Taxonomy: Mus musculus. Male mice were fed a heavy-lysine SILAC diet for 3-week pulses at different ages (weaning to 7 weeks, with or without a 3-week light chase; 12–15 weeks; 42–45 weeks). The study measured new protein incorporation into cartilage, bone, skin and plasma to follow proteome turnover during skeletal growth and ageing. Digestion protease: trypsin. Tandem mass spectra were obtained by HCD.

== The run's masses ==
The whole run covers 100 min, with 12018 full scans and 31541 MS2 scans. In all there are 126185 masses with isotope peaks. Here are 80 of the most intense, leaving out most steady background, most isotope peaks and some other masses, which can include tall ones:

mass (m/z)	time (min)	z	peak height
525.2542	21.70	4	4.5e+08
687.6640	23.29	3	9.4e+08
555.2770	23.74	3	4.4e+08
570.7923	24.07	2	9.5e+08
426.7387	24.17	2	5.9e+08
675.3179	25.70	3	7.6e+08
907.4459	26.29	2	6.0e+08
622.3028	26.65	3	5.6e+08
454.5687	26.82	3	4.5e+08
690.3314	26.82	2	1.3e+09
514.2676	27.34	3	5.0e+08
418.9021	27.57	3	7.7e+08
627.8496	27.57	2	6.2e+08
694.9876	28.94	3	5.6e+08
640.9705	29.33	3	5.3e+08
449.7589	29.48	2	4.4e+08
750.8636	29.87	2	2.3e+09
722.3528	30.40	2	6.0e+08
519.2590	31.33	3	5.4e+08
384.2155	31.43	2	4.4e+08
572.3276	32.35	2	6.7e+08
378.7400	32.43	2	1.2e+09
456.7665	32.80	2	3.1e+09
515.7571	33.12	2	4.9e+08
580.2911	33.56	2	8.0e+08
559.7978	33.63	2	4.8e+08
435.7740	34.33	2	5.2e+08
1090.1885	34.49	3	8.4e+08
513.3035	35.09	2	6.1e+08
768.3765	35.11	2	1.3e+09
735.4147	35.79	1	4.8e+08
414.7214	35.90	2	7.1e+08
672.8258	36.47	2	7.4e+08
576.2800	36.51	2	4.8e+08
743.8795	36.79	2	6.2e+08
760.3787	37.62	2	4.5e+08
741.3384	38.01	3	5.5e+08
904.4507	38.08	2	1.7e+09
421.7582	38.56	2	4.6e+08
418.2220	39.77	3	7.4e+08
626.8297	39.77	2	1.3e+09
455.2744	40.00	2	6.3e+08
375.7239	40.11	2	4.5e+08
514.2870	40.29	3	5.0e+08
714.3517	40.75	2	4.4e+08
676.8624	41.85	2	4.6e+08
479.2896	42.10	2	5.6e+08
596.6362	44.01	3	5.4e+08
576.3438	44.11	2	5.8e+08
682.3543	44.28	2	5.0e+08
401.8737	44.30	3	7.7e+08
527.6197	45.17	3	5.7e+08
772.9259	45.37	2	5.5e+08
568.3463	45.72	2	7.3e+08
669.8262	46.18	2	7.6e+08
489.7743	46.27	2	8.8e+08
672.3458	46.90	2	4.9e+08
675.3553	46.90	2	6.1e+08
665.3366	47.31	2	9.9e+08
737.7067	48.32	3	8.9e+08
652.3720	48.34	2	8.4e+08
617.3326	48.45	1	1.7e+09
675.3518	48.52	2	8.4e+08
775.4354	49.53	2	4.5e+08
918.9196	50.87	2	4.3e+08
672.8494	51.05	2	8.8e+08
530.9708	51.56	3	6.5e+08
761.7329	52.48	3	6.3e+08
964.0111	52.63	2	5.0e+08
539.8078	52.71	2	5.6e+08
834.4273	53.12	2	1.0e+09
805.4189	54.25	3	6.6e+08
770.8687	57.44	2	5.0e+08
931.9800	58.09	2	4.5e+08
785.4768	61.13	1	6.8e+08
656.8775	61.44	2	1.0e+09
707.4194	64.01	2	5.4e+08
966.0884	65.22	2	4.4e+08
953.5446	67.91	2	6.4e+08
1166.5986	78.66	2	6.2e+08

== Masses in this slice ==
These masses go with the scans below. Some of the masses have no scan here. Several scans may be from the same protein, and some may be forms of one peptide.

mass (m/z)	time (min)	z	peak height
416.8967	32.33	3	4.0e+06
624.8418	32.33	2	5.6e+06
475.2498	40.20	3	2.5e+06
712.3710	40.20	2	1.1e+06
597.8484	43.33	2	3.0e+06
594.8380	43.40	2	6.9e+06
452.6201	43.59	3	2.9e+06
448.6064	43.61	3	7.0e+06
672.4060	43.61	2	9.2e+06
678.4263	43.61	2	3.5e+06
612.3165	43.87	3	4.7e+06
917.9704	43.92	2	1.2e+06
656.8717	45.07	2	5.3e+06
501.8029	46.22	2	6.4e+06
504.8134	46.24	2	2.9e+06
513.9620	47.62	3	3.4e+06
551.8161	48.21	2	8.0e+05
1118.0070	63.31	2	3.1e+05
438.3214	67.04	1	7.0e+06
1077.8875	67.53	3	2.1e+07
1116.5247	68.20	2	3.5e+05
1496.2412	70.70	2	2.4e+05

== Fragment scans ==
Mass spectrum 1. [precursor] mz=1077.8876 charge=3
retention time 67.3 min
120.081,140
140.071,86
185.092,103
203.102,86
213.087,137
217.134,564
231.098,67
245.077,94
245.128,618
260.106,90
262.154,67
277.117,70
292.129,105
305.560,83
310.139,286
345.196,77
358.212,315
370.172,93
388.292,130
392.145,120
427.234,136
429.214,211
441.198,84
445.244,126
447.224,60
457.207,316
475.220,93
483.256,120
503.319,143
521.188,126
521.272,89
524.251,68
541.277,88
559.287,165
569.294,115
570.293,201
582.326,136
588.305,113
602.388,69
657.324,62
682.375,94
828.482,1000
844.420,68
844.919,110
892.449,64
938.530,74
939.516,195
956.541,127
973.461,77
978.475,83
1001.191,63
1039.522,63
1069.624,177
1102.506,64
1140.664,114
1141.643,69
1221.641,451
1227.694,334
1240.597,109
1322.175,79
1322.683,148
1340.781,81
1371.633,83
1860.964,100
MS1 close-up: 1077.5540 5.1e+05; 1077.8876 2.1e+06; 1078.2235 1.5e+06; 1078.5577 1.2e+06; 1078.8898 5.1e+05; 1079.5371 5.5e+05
Peak labels: 120.081 (immonium F), 203.102 (a2), 213.087 (b2-H2O), 217.134 (int. PF-CO), 231.098 (b2), 245.077 (int. ED), 245.128 (int. PF), 277.117 (int. FE), 310.139 (b3-H2O), 358.212 (int. PFL), 370.172 (int. NPGT), 388.292 (y3), 392.145 (int. FED), 441.198 (int. PEVD), 445.244 (int. PFLS), 447.224 (a4), 457.207 (b4-H2O), 475.220 (b4), 483.256 (int. PGTNL), 503.319 (y4), 521.188 (int. FEDE), 559.287 (int. PFLSN), 569.294 (int. PEVDK), 570.293 (b5-H2O), 582.326 (int. PGTNLV), 588.305 (b5), 602.388 (y5), 657.324 (b6-H2O), 682.375 (int. PEVDKL), 828.482 (y7), 938.530 (y8-H2O), 939.516 (y8-NH3), 956.541 (y8), 1069.624 (y9), 1140.664 (y10), 1221.641 (y22++), 1227.694 (y11), 1322.175 (y24++), 1322.683 (y24++ isotope), 1340.781 (y12), 1860.964 (y16)
Hits:
- ETPFLSNPGTNLVFEDEISALQPEVDKLK selected as M+1 - strong
Protein: 5'-nucleotidase (Nt5e, Q61503)

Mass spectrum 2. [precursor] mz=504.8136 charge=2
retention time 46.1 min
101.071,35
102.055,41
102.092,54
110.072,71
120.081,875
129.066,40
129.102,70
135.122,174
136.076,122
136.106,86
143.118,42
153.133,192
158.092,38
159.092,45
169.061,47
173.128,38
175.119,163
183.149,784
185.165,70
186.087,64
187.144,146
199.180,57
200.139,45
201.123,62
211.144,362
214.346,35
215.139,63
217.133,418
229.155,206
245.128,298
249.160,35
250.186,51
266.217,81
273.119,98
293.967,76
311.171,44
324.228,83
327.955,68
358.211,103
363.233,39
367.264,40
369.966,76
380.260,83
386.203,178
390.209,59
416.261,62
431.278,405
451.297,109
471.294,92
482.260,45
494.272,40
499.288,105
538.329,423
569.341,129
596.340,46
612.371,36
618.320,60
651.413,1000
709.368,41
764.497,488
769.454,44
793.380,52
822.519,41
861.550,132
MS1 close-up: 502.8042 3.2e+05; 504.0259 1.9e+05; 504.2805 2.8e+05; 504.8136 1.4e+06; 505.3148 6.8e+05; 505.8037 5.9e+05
Peak labels: 120.081 (immonium F), 135.122 (y1-H2O), 136.106 (y1-NH3), 153.133 (y1), 158.092 (int. AN-CO), 173.128 (int. LS-CO), 183.149 (int. PI-CO), 186.087 (int. AN), 201.123 (int. LS), 211.144 (int. PI), 217.133 (a2), 245.128 (b2), 266.217 (y2), 273.119 (int. SAN), 324.228 (int. PIL), 358.211 (b3), 363.233 (y3-NH3), 380.260 (y3), 386.203 (int. LSAN), 431.278 (y8++), 451.297 (y4), 471.294 (b4), 538.329 (y5), 596.340 (int. PILSAN), 651.413 (y6), 764.497 (y7), 861.550 (y8)
Hits:
- FPILSANIK[+6.0201] - very strong
Protein: 5'-nucleotidase (Nt5e, Q61503)

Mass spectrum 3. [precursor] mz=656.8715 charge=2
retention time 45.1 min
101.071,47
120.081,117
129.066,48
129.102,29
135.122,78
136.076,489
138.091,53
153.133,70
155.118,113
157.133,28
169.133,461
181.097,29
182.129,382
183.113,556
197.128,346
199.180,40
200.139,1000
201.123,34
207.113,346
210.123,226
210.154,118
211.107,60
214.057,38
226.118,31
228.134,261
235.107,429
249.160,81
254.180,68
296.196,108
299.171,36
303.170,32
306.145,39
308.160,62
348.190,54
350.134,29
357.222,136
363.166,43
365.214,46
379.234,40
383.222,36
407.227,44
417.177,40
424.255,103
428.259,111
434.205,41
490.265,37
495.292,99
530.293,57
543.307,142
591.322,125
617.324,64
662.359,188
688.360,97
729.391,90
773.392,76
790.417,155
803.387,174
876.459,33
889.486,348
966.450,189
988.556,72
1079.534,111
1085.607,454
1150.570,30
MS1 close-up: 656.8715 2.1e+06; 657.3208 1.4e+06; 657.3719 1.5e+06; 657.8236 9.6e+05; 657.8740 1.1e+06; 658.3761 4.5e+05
Peak labels: 101.071 (a1), 120.081 (immonium F), 135.122 (y1-H2O), 136.076 (immonium Y), 153.133 (y1), 169.133 (int. VP-CO), 197.128 (int. VP), 200.139 (a2), 207.113 (int. AY-CO), 210.123 (b2-H2O), 210.154 (y2), 211.107 (b2-NH3), 228.134 (b2), 235.107 (int. AY), 296.196 (int. VPV), 299.171 (int. VQA), 306.145 (int. AYA), 308.160 (b3-NH3), 357.222 (y3), 363.166 (int. QAY), 407.227 (b4-NH3), 424.255 (b4), 428.259 (y4), 434.205 (int. QAYA), 495.292 (int. PVVQA), 543.307 (y10++), 591.322 (y5), 662.359 (y6), 773.392 (y7-NH3), 790.417 (y7), 889.486 (y8), 988.556 (y9), 1085.607 (y10)
Hits:
- QVPVVQAYAFGK[+6.0201] - very strong
Protein: 5'-nucleotidase (Nt5e, Q61503)

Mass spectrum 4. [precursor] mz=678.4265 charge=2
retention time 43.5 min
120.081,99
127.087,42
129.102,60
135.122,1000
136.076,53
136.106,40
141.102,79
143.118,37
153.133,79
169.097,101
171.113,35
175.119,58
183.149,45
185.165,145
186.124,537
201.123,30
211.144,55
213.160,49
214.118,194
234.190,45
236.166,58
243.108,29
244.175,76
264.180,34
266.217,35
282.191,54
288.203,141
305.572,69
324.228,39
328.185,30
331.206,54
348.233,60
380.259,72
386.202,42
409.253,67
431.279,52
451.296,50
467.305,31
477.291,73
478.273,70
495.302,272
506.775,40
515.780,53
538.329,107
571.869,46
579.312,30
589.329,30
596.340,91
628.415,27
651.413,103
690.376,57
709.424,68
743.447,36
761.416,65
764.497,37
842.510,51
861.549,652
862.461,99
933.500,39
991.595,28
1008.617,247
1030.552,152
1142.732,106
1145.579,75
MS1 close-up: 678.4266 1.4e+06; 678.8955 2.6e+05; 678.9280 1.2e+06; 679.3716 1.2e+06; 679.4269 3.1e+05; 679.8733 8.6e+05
Compared with scan 2, the neutral mass is about 347.23 Da heavier. Recurring here: that scan's y2, y3, y4, y5, y6, y7, y8 and y8++.
Peak labels: 120.081 (immonium F), 135.122 (y1-H2O), 136.106 (y1-NH3), 153.133 (y1), 183.149 (int. PI-CO), 186.124 (a2), 201.123 (int. LS), 211.144 (int. PI), 214.118 (b2), 234.190 (int. VK[+6.0201]), 266.217 (y2), 282.191 (int. K[+6.0201]F), 324.228 (int. PIL), 331.206 (b3-NH3), 348.233 (b3), 380.259 (y3), 386.202 (int. LSAN), 431.279 (y8++), 451.296 (y4), 467.305 (a4), 477.291 (b4-H2O), 478.273 (b4-NH3), 495.302 (b4), 538.329 (y5), 571.869 (y10++), 596.340 (int. PILSAN), 651.413 (y6), 764.497 (y7), 861.549 (y8), 991.595 (y9-NH3), 1008.617 (y9), 1142.732 (y10)
Hits:
- NVK[+6.0201]FPILSANIK[+6.0201] - very strong
Protein: 5'-nucleotidase (Nt5e, Q61503)

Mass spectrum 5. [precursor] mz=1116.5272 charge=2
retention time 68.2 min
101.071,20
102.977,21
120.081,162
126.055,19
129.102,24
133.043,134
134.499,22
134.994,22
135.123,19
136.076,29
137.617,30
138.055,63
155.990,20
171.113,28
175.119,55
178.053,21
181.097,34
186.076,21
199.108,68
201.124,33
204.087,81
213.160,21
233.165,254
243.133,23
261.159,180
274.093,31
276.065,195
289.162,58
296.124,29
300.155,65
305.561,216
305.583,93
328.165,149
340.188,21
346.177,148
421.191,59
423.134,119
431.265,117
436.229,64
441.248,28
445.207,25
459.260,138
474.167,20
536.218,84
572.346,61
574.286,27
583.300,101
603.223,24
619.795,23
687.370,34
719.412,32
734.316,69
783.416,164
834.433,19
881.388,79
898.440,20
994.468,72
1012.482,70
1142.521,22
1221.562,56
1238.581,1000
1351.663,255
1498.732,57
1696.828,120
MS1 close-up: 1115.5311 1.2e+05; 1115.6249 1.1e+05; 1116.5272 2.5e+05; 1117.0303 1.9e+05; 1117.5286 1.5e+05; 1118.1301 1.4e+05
Peak labels: 120.081 (immonium F), 133.043 (immonium C(cam)), 171.113 (int. PT-CO), 175.119 (y1), 181.097 (int. PT-H2O), 199.108 (int. PT), 201.124 (int. SL), 233.165 (a2), 261.159 (b2), 276.065 (int. C[+57.0215]D), 289.162 (y2), 328.165 (int. PTF-H2O), 340.188 (int. LPE), 346.177 (int. PTF), 421.191 (b3), 423.134 (int. FC[+57.0215]D), 436.229 (y3), 459.260 (int. PTFL), 474.167 (int. C[+57.0215]DPT), 536.218 (b4), 583.300 (y4), 619.795 (y10++), 734.316 (b6), 783.416 (y6), 881.388 (b7), 898.440 (y7), 994.468 (b8), 1012.482 (y8), 1221.562 (y10-NH3), 1238.581 (y10), 1351.663 (y11), 1498.732 (y12), 1696.828 (y14)
Hits:
- LFC[+57.0215]DPTFLPENDSLFFNR - very strong
Protein: Calpain-6 (Capn6, O35646)

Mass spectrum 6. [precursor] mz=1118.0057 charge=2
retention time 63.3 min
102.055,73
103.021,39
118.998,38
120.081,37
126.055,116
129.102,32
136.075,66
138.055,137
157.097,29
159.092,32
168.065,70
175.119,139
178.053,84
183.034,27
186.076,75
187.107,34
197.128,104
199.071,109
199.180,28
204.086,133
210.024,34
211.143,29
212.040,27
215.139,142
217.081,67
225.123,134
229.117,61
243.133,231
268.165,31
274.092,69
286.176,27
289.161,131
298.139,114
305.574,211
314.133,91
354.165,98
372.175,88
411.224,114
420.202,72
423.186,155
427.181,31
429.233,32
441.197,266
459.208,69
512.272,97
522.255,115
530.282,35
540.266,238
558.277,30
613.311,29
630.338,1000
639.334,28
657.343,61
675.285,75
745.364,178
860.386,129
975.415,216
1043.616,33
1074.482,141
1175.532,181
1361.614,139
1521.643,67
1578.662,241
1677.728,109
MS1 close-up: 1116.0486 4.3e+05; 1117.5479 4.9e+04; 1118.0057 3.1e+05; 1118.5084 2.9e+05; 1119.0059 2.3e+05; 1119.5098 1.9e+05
Peak labels: 102.055 (a1), 129.102 (int. VG-CO), 157.097 (int. VG), 159.092 (immonium W), 175.119 (y1), 187.107 (int. SV), 199.071 (int. ES-H2O), 211.143 (int. PL), 215.139 (a2), 217.081 (int. ES), 225.123 (b2-H2O), 243.133 (b2), 268.165 (int. SVV-H2O), 286.176 (int. SVV), 289.161 (y2), 354.165 (b3-H2O), 372.175 (b3), 420.202 (y3), 429.233 (int. LESV), 441.197 (b4-H2O), 459.208 (b4), 530.282 (a5), 540.266 (b5-H2O), 558.277 (b5), 613.311 (y5-NH3), 630.338 (y5), 639.334 (b6-H2O), 657.343 (b6), 745.364 (y6), 860.386 (y7), 975.415 (y8), 1074.482 (y9), 1175.532 (y10), 1361.614 (y11), 1521.643 (y12), 1578.662 (y13), 1677.728 (y14)
Hits:
- ELESVVGC[+57.0215]WTVDDDPLMNR - very strong
Protein: Calpain-6 (Capn6, O35646)

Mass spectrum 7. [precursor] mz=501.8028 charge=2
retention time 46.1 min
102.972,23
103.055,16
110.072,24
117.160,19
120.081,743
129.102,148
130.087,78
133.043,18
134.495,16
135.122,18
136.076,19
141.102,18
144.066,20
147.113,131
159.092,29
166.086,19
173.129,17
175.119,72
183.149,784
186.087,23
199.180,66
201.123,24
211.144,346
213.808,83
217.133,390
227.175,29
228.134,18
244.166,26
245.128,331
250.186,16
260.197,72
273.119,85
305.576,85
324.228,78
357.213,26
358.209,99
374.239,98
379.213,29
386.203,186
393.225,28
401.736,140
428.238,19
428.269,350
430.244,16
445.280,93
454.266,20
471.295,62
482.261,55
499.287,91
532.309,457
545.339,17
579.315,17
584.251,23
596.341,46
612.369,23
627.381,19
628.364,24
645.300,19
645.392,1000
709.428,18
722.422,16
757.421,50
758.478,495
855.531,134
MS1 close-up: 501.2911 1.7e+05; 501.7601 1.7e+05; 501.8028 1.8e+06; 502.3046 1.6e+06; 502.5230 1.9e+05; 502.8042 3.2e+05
Compared with scan 2, the neutral mass is about 6.02 Da lighter. The peaks in common include that scan's b2, b3 and b4. Moved by the same mass: that scan's y1 to 147.113, y2 to 260.197, y3 to 374.239, y4 to 445.280, y5 to 532.309.
Peak labels: 120.081 (immonium F), 129.102 (y1-H2O), 130.087 (y1-NH3), 147.113 (y1), 173.129 (int. LS-CO), 183.149 (int. PI-CO), 186.087 (int. AN), 199.180 (int. IL-CO), 201.123 (int. LS), 211.144 (int. PI), 217.133 (a2), 227.175 (int. IL), 228.134 (int. NI), 245.128 (b2), 260.197 (y2), 273.119 (int. SAN), 324.228 (int. PIL), 357.213 (y3-NH3), 358.209 (b3), 374.239 (y3), 386.203 (int. LSAN), 428.269 (y8++), 445.280 (y4), 471.295 (b4), 532.309 (y5), 596.341 (int. PILSAN), 627.381 (y6-H2O), 628.364 (y6-NH3), 645.392 (y6), 758.478 (y7), 855.531 (y8)
Hits:
- FPILSANIK - very strong
Protein: 5'-nucleotidase (Nt5e, Q61503)

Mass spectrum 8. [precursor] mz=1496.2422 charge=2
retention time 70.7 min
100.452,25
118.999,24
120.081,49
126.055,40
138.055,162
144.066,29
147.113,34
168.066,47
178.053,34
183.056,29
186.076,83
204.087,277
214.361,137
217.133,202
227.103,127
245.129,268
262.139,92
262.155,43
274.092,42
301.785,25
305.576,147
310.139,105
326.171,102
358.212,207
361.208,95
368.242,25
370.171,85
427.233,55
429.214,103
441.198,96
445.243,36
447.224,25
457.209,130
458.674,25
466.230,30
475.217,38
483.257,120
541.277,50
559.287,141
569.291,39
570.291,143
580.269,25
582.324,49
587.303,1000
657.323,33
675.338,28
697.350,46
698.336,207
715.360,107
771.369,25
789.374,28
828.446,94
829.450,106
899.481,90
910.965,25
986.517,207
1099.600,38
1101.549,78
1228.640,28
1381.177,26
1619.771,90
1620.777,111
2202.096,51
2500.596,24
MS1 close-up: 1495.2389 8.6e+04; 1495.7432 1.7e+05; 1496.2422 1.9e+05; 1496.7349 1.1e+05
Peak labels: 120.081 (immonium F), 147.113 (y1), 217.133 (int. PF-CO), 227.103 (int. PE), 245.129 (int. PF), 262.139 (y2), 310.139 (b3-H2O), 326.171 (int. PEV), 358.212 (int. PFL), 361.208 (y3), 370.171 (int. NPGT), 441.198 (int. PEVD), 445.243 (int. PFLS), 447.224 (a4), 457.209 (b4-H2O), 475.217 (b4), 559.287 (int. PFLSN), 569.291 (y5-H2O), 570.291 (b5-H2O), 587.303 (y5), 657.323 (b6-H2O), 675.338 (b6), 697.350 (y6-H2O), 698.336 (y6-NH3), 715.360 (y6), 771.369 (b7-H2O), 789.374 (b7), 828.446 (y7), 829.450 (y7 isotope), 899.481 (y8), 986.517 (y9), 1099.600 (y10), 1101.549 (y20++), 1228.640 (y11), 1619.771 (y14), 1620.777 (y14 isotope), 2202.096 (y20)
Hits:
- ETPFLSNPGTN[+0.9840]LVFEDEISALQPEVDK selected as M+1 - weak
- ETPFLSNPGTNLVFEDEISALQPEVDK selected as M+2 - very weak
The 1 Da shift has two readings: isotope or deamidation.
Protein: 5'-nucleotidase (Nt5e, Q61503)

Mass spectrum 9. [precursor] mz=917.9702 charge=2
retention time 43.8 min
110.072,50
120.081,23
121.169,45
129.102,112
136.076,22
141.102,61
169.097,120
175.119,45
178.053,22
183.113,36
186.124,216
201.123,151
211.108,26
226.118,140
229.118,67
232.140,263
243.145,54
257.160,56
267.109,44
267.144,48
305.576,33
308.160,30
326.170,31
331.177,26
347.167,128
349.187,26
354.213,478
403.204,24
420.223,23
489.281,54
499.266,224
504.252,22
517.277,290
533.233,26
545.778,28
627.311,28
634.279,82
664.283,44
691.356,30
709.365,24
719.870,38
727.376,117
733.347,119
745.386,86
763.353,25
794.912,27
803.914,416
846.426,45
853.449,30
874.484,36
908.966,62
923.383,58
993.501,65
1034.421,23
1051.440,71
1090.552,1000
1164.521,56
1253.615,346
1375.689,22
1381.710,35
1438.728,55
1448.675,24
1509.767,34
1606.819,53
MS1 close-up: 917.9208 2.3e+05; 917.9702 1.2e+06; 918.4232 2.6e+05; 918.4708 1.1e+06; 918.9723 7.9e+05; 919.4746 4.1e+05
Peak labels: 120.081 (immonium F), 136.076 (immonium Y), 141.102 (int. PA-CO), 169.097 (int. PA), 175.119 (y1), 186.124 (int. GK), 201.123 (a2), 211.108 (b2-H2O), 226.118 (int. PAG), 229.118 (b2), 232.140 (y2), 257.160 (int. AGK), 308.160 (b3-H2O), 326.170 (b3), 347.167 (y3), 349.187 (int. GKY), 354.213 (int. PAGK), 420.223 (int. AGKY), 517.277 (int. PAGKY), 533.233 (y5), 545.778 (y10++), 627.311 (y11++), 634.279 (y6), 691.356 (y12++), 719.870 (y13++), 727.376 (b7-H2O), 733.347 (y7), 745.386 (b7), 794.912 (y15-H2O++), 803.914 (y15++), 846.426 (y8), 853.449 (y16++), 908.966 (p-H2O++), 993.501 (y9), 1090.552 (y10), 1253.615 (y11), 1381.710 (y12), 1438.728 (y13), 1509.767 (y14), 1606.819 (y15)
Hits:
- EVPAGKYPFIVTADDGR - very strong
Protein: 5'-nucleotidase (Nt5e, Q61503)

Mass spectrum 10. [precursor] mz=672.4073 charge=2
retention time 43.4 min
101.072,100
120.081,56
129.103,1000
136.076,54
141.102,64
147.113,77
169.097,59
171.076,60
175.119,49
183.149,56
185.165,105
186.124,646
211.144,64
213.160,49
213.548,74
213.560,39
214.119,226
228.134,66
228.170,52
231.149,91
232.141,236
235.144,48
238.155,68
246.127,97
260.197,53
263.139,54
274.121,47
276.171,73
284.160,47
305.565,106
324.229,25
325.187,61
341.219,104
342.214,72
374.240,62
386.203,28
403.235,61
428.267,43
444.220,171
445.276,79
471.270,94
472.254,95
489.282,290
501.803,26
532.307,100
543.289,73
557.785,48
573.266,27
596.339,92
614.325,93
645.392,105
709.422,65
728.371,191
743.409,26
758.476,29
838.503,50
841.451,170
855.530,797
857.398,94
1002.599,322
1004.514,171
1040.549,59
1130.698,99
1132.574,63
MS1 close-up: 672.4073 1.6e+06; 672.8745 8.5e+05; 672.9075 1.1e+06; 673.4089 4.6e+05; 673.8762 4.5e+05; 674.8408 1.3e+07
Against scan 7, the neutral mass is about 341.21 Da heavier. Recurring here: scan 7's y2, y3, y4, y5, y6, y7, y8 and y8++.
Peak labels: 120.081 (immonium F), 129.103 (y1-H2O), 147.113 (y1), 183.149 (int. PI-CO), 186.124 (a2), 211.144 (int. PI), 214.119 (b2), 228.134 (int. NI), 228.170 (int. VK), 260.197 (y2), 276.171 (int. KF), 324.229 (int. PIL), 325.187 (b3-NH3), 342.214 (b3), 374.240 (y3), 386.203 (int. LSAN), 428.267 (y8++), 445.276 (y4), 471.270 (b4-H2O), 472.254 (b4-NH3), 489.282 (b4), 501.803 (y9++), 532.307 (y5), 596.339 (int. PILSAN), 645.392 (y6), 758.476 (y7), 838.503 (y8-NH3), 855.530 (y8), 1002.599 (y9), 1130.698 (y10)
Hits:
- NVKFPILSANIK - very strong
Protein: 5'-nucleotidase (Nt5e, Q61503)

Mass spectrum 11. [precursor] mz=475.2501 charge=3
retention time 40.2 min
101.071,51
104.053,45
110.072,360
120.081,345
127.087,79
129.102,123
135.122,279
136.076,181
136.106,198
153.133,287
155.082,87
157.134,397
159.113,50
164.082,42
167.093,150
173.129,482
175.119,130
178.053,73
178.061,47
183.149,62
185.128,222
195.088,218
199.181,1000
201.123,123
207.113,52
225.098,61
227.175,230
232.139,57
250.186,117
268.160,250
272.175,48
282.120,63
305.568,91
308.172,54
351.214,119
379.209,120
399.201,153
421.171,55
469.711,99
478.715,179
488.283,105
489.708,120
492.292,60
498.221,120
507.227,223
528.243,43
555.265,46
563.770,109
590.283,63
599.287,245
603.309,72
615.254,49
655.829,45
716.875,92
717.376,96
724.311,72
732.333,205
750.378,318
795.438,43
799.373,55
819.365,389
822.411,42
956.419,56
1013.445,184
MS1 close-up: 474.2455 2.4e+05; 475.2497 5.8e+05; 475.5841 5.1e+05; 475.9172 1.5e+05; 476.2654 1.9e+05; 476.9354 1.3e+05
Peak labels: 104.053 (immonium M), 110.072 (immonium H), 120.081 (immonium F), 135.122 (y1-H2O), 136.106 (y1-NH3), 153.133 (y1), 157.134 (int. IA-CO), 167.093 (int. GH-CO), 185.128 (int. IA), 195.088 (int. GH), 199.181 (a2), 225.098 (int. HS), 227.175 (b2), 268.160 (y2), 282.120 (int. GHS), 308.172 (int. LGH), 379.209 (int. ALGH), 399.201 (y3), 421.171 (int. SGFE), 469.711 (y8-H2O++), 478.715 (y8++), 498.221 (y9-H2O++), 507.227 (y9++), 528.243 (y4), 563.770 (y10++), 590.283 (y11-H2O++), 599.287 (y11++), 655.829 (y12++), 732.333 (y6), 819.365 (y7), 956.419 (y8), 1013.445 (y9)
Hits:
- IIALGHSGFEMDK[+6.0201] - very strong
Protein: 5'-nucleotidase (Nt5e, Q61503)

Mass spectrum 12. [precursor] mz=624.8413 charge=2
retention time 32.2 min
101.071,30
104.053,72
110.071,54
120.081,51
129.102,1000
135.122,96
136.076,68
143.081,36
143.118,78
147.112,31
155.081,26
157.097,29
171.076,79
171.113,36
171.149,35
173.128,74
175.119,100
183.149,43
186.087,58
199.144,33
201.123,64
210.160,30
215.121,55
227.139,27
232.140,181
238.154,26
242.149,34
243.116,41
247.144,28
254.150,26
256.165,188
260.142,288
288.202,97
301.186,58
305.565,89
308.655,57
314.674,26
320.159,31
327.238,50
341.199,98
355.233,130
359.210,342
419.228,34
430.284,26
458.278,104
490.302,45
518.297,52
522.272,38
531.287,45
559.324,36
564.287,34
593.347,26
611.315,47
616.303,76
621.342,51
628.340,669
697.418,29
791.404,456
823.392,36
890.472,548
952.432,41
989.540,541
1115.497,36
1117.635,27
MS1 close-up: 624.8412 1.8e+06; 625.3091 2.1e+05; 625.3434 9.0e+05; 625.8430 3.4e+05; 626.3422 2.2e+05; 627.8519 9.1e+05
Peak labels: 104.053 (immonium M), 136.076 (immonium Y), 143.118 (int. AV-CO), 171.113 (int. AV), 171.149 (int. VV-CO), 175.119 (y1), 199.144 (int. VV), 232.140 (y2), 243.116 (b2-NH3), 260.142 (b2), 314.674 (y6++), 327.238 (int. KVV), 341.199 (b3-H2O), 359.210 (b3), 430.284 (a4), 458.278 (b4), 490.302 (int. KVVY), 531.287 (y5), 559.324 (y10++), 593.347 (a5), 611.315 (y6-NH3), 621.342 (b5), 628.340 (y6), 791.404 (y7), 890.472 (y8), 989.540 (y9), 1117.635 (y10)
Hits:
- MKVVYPAVEGR - very strong
Protein: 5'-nucleotidase (Nt5e, Q61503)

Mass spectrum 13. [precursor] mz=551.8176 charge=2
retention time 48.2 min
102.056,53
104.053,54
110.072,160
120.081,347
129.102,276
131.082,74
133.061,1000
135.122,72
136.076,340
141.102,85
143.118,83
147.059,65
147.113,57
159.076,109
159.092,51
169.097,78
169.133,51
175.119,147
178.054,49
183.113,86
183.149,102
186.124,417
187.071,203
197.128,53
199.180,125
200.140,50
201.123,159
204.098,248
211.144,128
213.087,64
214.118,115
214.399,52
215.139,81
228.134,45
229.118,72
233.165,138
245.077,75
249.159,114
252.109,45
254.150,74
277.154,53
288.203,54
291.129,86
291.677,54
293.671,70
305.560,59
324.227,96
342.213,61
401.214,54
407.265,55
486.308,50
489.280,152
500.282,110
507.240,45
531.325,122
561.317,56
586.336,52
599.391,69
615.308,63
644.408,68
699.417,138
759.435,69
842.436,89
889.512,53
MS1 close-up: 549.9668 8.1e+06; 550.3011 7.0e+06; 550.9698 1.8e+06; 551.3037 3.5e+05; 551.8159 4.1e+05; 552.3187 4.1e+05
Compared with scan 10, the neutral mass is about 241.18 Da lighter. The peaks in common include scan 10's b2, b3 and b4. Shifted by that mass: scan 10's y3 to 133.061 (y1 here), y4 to 204.098 (y2 here), y5 to 291.129 (y3 here), y10 to 889.512 (y8 here).
Peak labels: 120.081 (immonium F), 131.082 (int. SA-CO), 133.061 (y1), 159.076 (int. SA), 183.113 (int. LS-H2O), 183.149 (int. PI-CO), 186.124 (a2), 187.071 (y2-NH3), 201.123 (int. LS), 204.098 (y2), 211.144 (int. PI), 214.118 (b2), 291.129 (y3), 293.671 (b5++), 324.227 (int. PIL), 342.213 (b3), 486.308 (int. KFPI), 489.280 (b4), 586.336 (b5), 699.417 (b6), 889.512 (y8)
Hits:
- NVKFPILSAN - very strong
Protein: 5'-nucleotidase (Nt5e, Q61503)

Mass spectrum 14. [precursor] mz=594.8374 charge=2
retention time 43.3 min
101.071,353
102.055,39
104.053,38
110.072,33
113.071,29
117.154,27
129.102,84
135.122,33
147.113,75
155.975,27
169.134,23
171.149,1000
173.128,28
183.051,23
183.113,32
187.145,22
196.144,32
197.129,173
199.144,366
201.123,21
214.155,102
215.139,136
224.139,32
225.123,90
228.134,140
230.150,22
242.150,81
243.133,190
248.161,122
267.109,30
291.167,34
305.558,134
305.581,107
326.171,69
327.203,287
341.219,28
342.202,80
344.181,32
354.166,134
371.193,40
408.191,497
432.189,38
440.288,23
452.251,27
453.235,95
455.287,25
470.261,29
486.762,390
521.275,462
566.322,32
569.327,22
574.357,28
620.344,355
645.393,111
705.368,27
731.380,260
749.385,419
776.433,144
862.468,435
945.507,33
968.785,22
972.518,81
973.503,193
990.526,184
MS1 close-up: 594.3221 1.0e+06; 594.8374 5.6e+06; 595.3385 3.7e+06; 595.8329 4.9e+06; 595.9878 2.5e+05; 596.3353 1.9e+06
Peak labels: 101.071 (immonium Q), 102.055 (immonium E), 129.102 (y1-H2O), 147.113 (y1), 171.149 (a2), 199.144 (b2), 214.155 (int. QL-CO), 215.139 (int. LE-CO), 225.123 (int. LE-H2O), 228.134 (int. VQ), 230.150 (y2-H2O), 242.150 (int. QL), 243.133 (int. LE), 248.161 (y2), 327.203 (b3), 341.219 (int. VQL), 342.202 (int. LEV), 371.193 (int. QLE), 408.191 (y3), 440.288 (b4), 455.287 (int. LEVL), 470.261 (int. VQLE), 486.762 (y8-H2O++), 521.275 (y4), 569.327 (b5), 620.344 (y5), 731.380 (y6-H2O), 749.385 (y6), 862.468 (y7), 972.518 (y8-H2O), 973.503 (y8-NH3), 990.526 (y8)
Hits:
- VVQLEVLC[+57.0215]TK - very strong
Protein: 5'-nucleotidase (Nt5e, Q61503)

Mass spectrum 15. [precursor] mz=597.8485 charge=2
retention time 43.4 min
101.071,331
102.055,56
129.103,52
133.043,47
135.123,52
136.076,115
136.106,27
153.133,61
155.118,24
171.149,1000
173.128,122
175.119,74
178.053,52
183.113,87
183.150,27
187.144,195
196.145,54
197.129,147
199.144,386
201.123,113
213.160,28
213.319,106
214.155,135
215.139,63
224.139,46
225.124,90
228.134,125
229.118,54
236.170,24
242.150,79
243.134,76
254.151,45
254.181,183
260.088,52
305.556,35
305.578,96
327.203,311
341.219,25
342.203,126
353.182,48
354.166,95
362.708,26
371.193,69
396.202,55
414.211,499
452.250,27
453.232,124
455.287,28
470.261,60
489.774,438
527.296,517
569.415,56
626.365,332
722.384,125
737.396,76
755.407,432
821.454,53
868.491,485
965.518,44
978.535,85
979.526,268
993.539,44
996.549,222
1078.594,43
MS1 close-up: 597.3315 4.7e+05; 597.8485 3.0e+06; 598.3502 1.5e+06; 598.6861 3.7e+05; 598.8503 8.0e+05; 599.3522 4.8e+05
Compared with scan 14, this peptide measures about 6.02 Da heavier. Shared peaks include that scan's b2 and b3. Shifted by that mass: scan 14's y1 to 153.133, y2 to 254.181, y3 to 414.211, y4 to 527.296, y5 to 626.365.
Peak labels: 101.071 (immonium Q), 102.055 (immonium E), 133.043 (immonium C(cam)), 135.123 (y1-H2O), 136.106 (y1-NH3), 153.133 (y1), 171.149 (a2), 199.144 (b2), 201.123 (int. EV-CO), 213.160 (int. VL), 214.155 (int. QL-CO), 215.139 (int. LE-CO), 225.124 (int. LE-H2O), 228.134 (int. VQ), 229.118 (int. EV), 236.170 (y2-H2O), 242.150 (int. QL), 243.134 (int. LE), 254.181 (y2), 327.203 (b3), 341.219 (int. VQL), 342.203 (int. LEV), 353.182 (int. QLE-H2O), 371.193 (int. QLE), 396.202 (y3-H2O), 414.211 (y3), 455.287 (int. LEVL), 470.261 (int. VQLE), 489.774 (y8-H2O++), 527.296 (y4), 626.365 (y5), 737.396 (y6-H2O), 755.407 (y6), 868.491 (y7), 978.535 (y8-H2O), 979.526 (y8-NH3), 996.549 (y8), 1078.594 (y9-NH3)
Hits:
- VVQLEVLC[+57.0215]TK[+6.0201] - very strong
Protein: 5'-nucleotidase (Nt5e, Q61503)

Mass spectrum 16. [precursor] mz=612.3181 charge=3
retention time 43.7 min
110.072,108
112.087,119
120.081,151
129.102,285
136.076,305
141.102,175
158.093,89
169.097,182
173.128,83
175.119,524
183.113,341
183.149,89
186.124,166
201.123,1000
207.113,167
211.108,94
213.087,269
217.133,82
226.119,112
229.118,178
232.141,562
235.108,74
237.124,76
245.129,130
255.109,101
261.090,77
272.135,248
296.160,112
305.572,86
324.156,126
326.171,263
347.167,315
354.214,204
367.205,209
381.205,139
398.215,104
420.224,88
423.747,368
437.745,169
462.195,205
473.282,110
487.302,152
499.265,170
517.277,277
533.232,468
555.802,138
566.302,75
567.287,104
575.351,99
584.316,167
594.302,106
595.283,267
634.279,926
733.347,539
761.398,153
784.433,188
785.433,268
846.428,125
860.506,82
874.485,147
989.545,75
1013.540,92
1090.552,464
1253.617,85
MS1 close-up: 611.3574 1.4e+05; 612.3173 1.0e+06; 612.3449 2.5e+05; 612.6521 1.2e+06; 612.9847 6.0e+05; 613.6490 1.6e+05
Same neutral mass as scan 9, at another charge and at about the same time. The peaks in common include scan 9's y2, y3, y5, y6, y7, y8, y10 and y11.
Peak labels: 112.087 (immonium R-NH3), 120.081 (immonium F), 136.076 (immonium Y), 141.102 (int. PA-CO), 158.093 (y1-NH3), 169.097 (int. PA), 175.119 (y1), 186.124 (int. GK), 201.123 (a2), 211.108 (b2-H2O), 217.133 (int. PF-CO), 226.119 (int. PAG), 229.118 (b2), 232.141 (y2), 245.129 (int. PF), 326.171 (b3), 347.167 (y3), 354.214 (int. PAGK), 420.224 (int. AGKY), 462.195 (y4), 517.277 (int. PAGKY), 533.232 (y5), 634.279 (y6), 733.347 (y7), 846.428 (y8), 1090.552 (y10), 1253.617 (y11)
Hits:
- EVPAGKYPFIVTADDGR - very strong
Protein: 5'-nucleotidase (Nt5e, Q61503)

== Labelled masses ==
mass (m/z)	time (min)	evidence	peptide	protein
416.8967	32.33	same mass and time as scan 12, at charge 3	MKVVYPAVEGR	Nt5e
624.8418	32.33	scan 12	MKVVYPAVEGR	Nt5e
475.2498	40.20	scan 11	IIALGHSGFEMDK[+6.0201]	Nt5e
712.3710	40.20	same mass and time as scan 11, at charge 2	IIALGHSGFEMDK[+6.0201]	Nt5e
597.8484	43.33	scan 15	VVQLEVLC[+57.0215]TK[+6.0201]	Nt5e
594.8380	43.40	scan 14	VVQLEVLC[+57.0215]TK	Nt5e
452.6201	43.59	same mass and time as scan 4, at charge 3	NVK[+6.0201]FPILSANIK[+6.0201]	Nt5e
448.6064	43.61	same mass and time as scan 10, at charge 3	NVKFPILSANIK	Nt5e
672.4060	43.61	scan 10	NVKFPILSANIK	Nt5e
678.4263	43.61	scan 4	NVK[+6.0201]FPILSANIK[+6.0201]	Nt5e
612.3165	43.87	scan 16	EVPAGKYPFIVTADDGR	Nt5e
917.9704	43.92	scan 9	EVPAGKYPFIVTADDGR	Nt5e
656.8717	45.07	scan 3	QVPVVQAYAFGK[+6.0201]	Nt5e
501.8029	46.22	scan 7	FPILSANIK	Nt5e
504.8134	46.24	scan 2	FPILSANIK[+6.0201]	Nt5e
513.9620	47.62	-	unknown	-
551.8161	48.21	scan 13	NVKFPILSAN	Nt5e
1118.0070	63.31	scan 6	ELESVVGC[+57.0215]WTVDDDPLMNR	Capn6
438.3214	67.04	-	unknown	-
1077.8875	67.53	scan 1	ETPFLSNPGTNLVFEDEISALQPEVDKLK selected as M+1	Nt5e
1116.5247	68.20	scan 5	LFC[+57.0215]DPTFLPENDSLFFNR	Capn6
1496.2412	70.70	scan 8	ETPFLSNPGTN[+0.9840]LVFEDEISALQPEVDK selected as M+1 (uncertain)	Nt5e

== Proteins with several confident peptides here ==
- Scans 1, 2, 3, 4, 7, 8, 9, 10, 11, 12, 13, 14, 15 and 16: 10 peptides of 5'-nucleotidase (Nt5e, Q61503). These scans cover residues 136-147, 182-210, 217-229, 259-287, 471-480 and 537-547 of its 576 residues.
- Scans 5 and 6: 2 peptides of Calpain-6 (Capn6, O35646). These scans cover residues 26-43 and 352-370 of its 641 residues.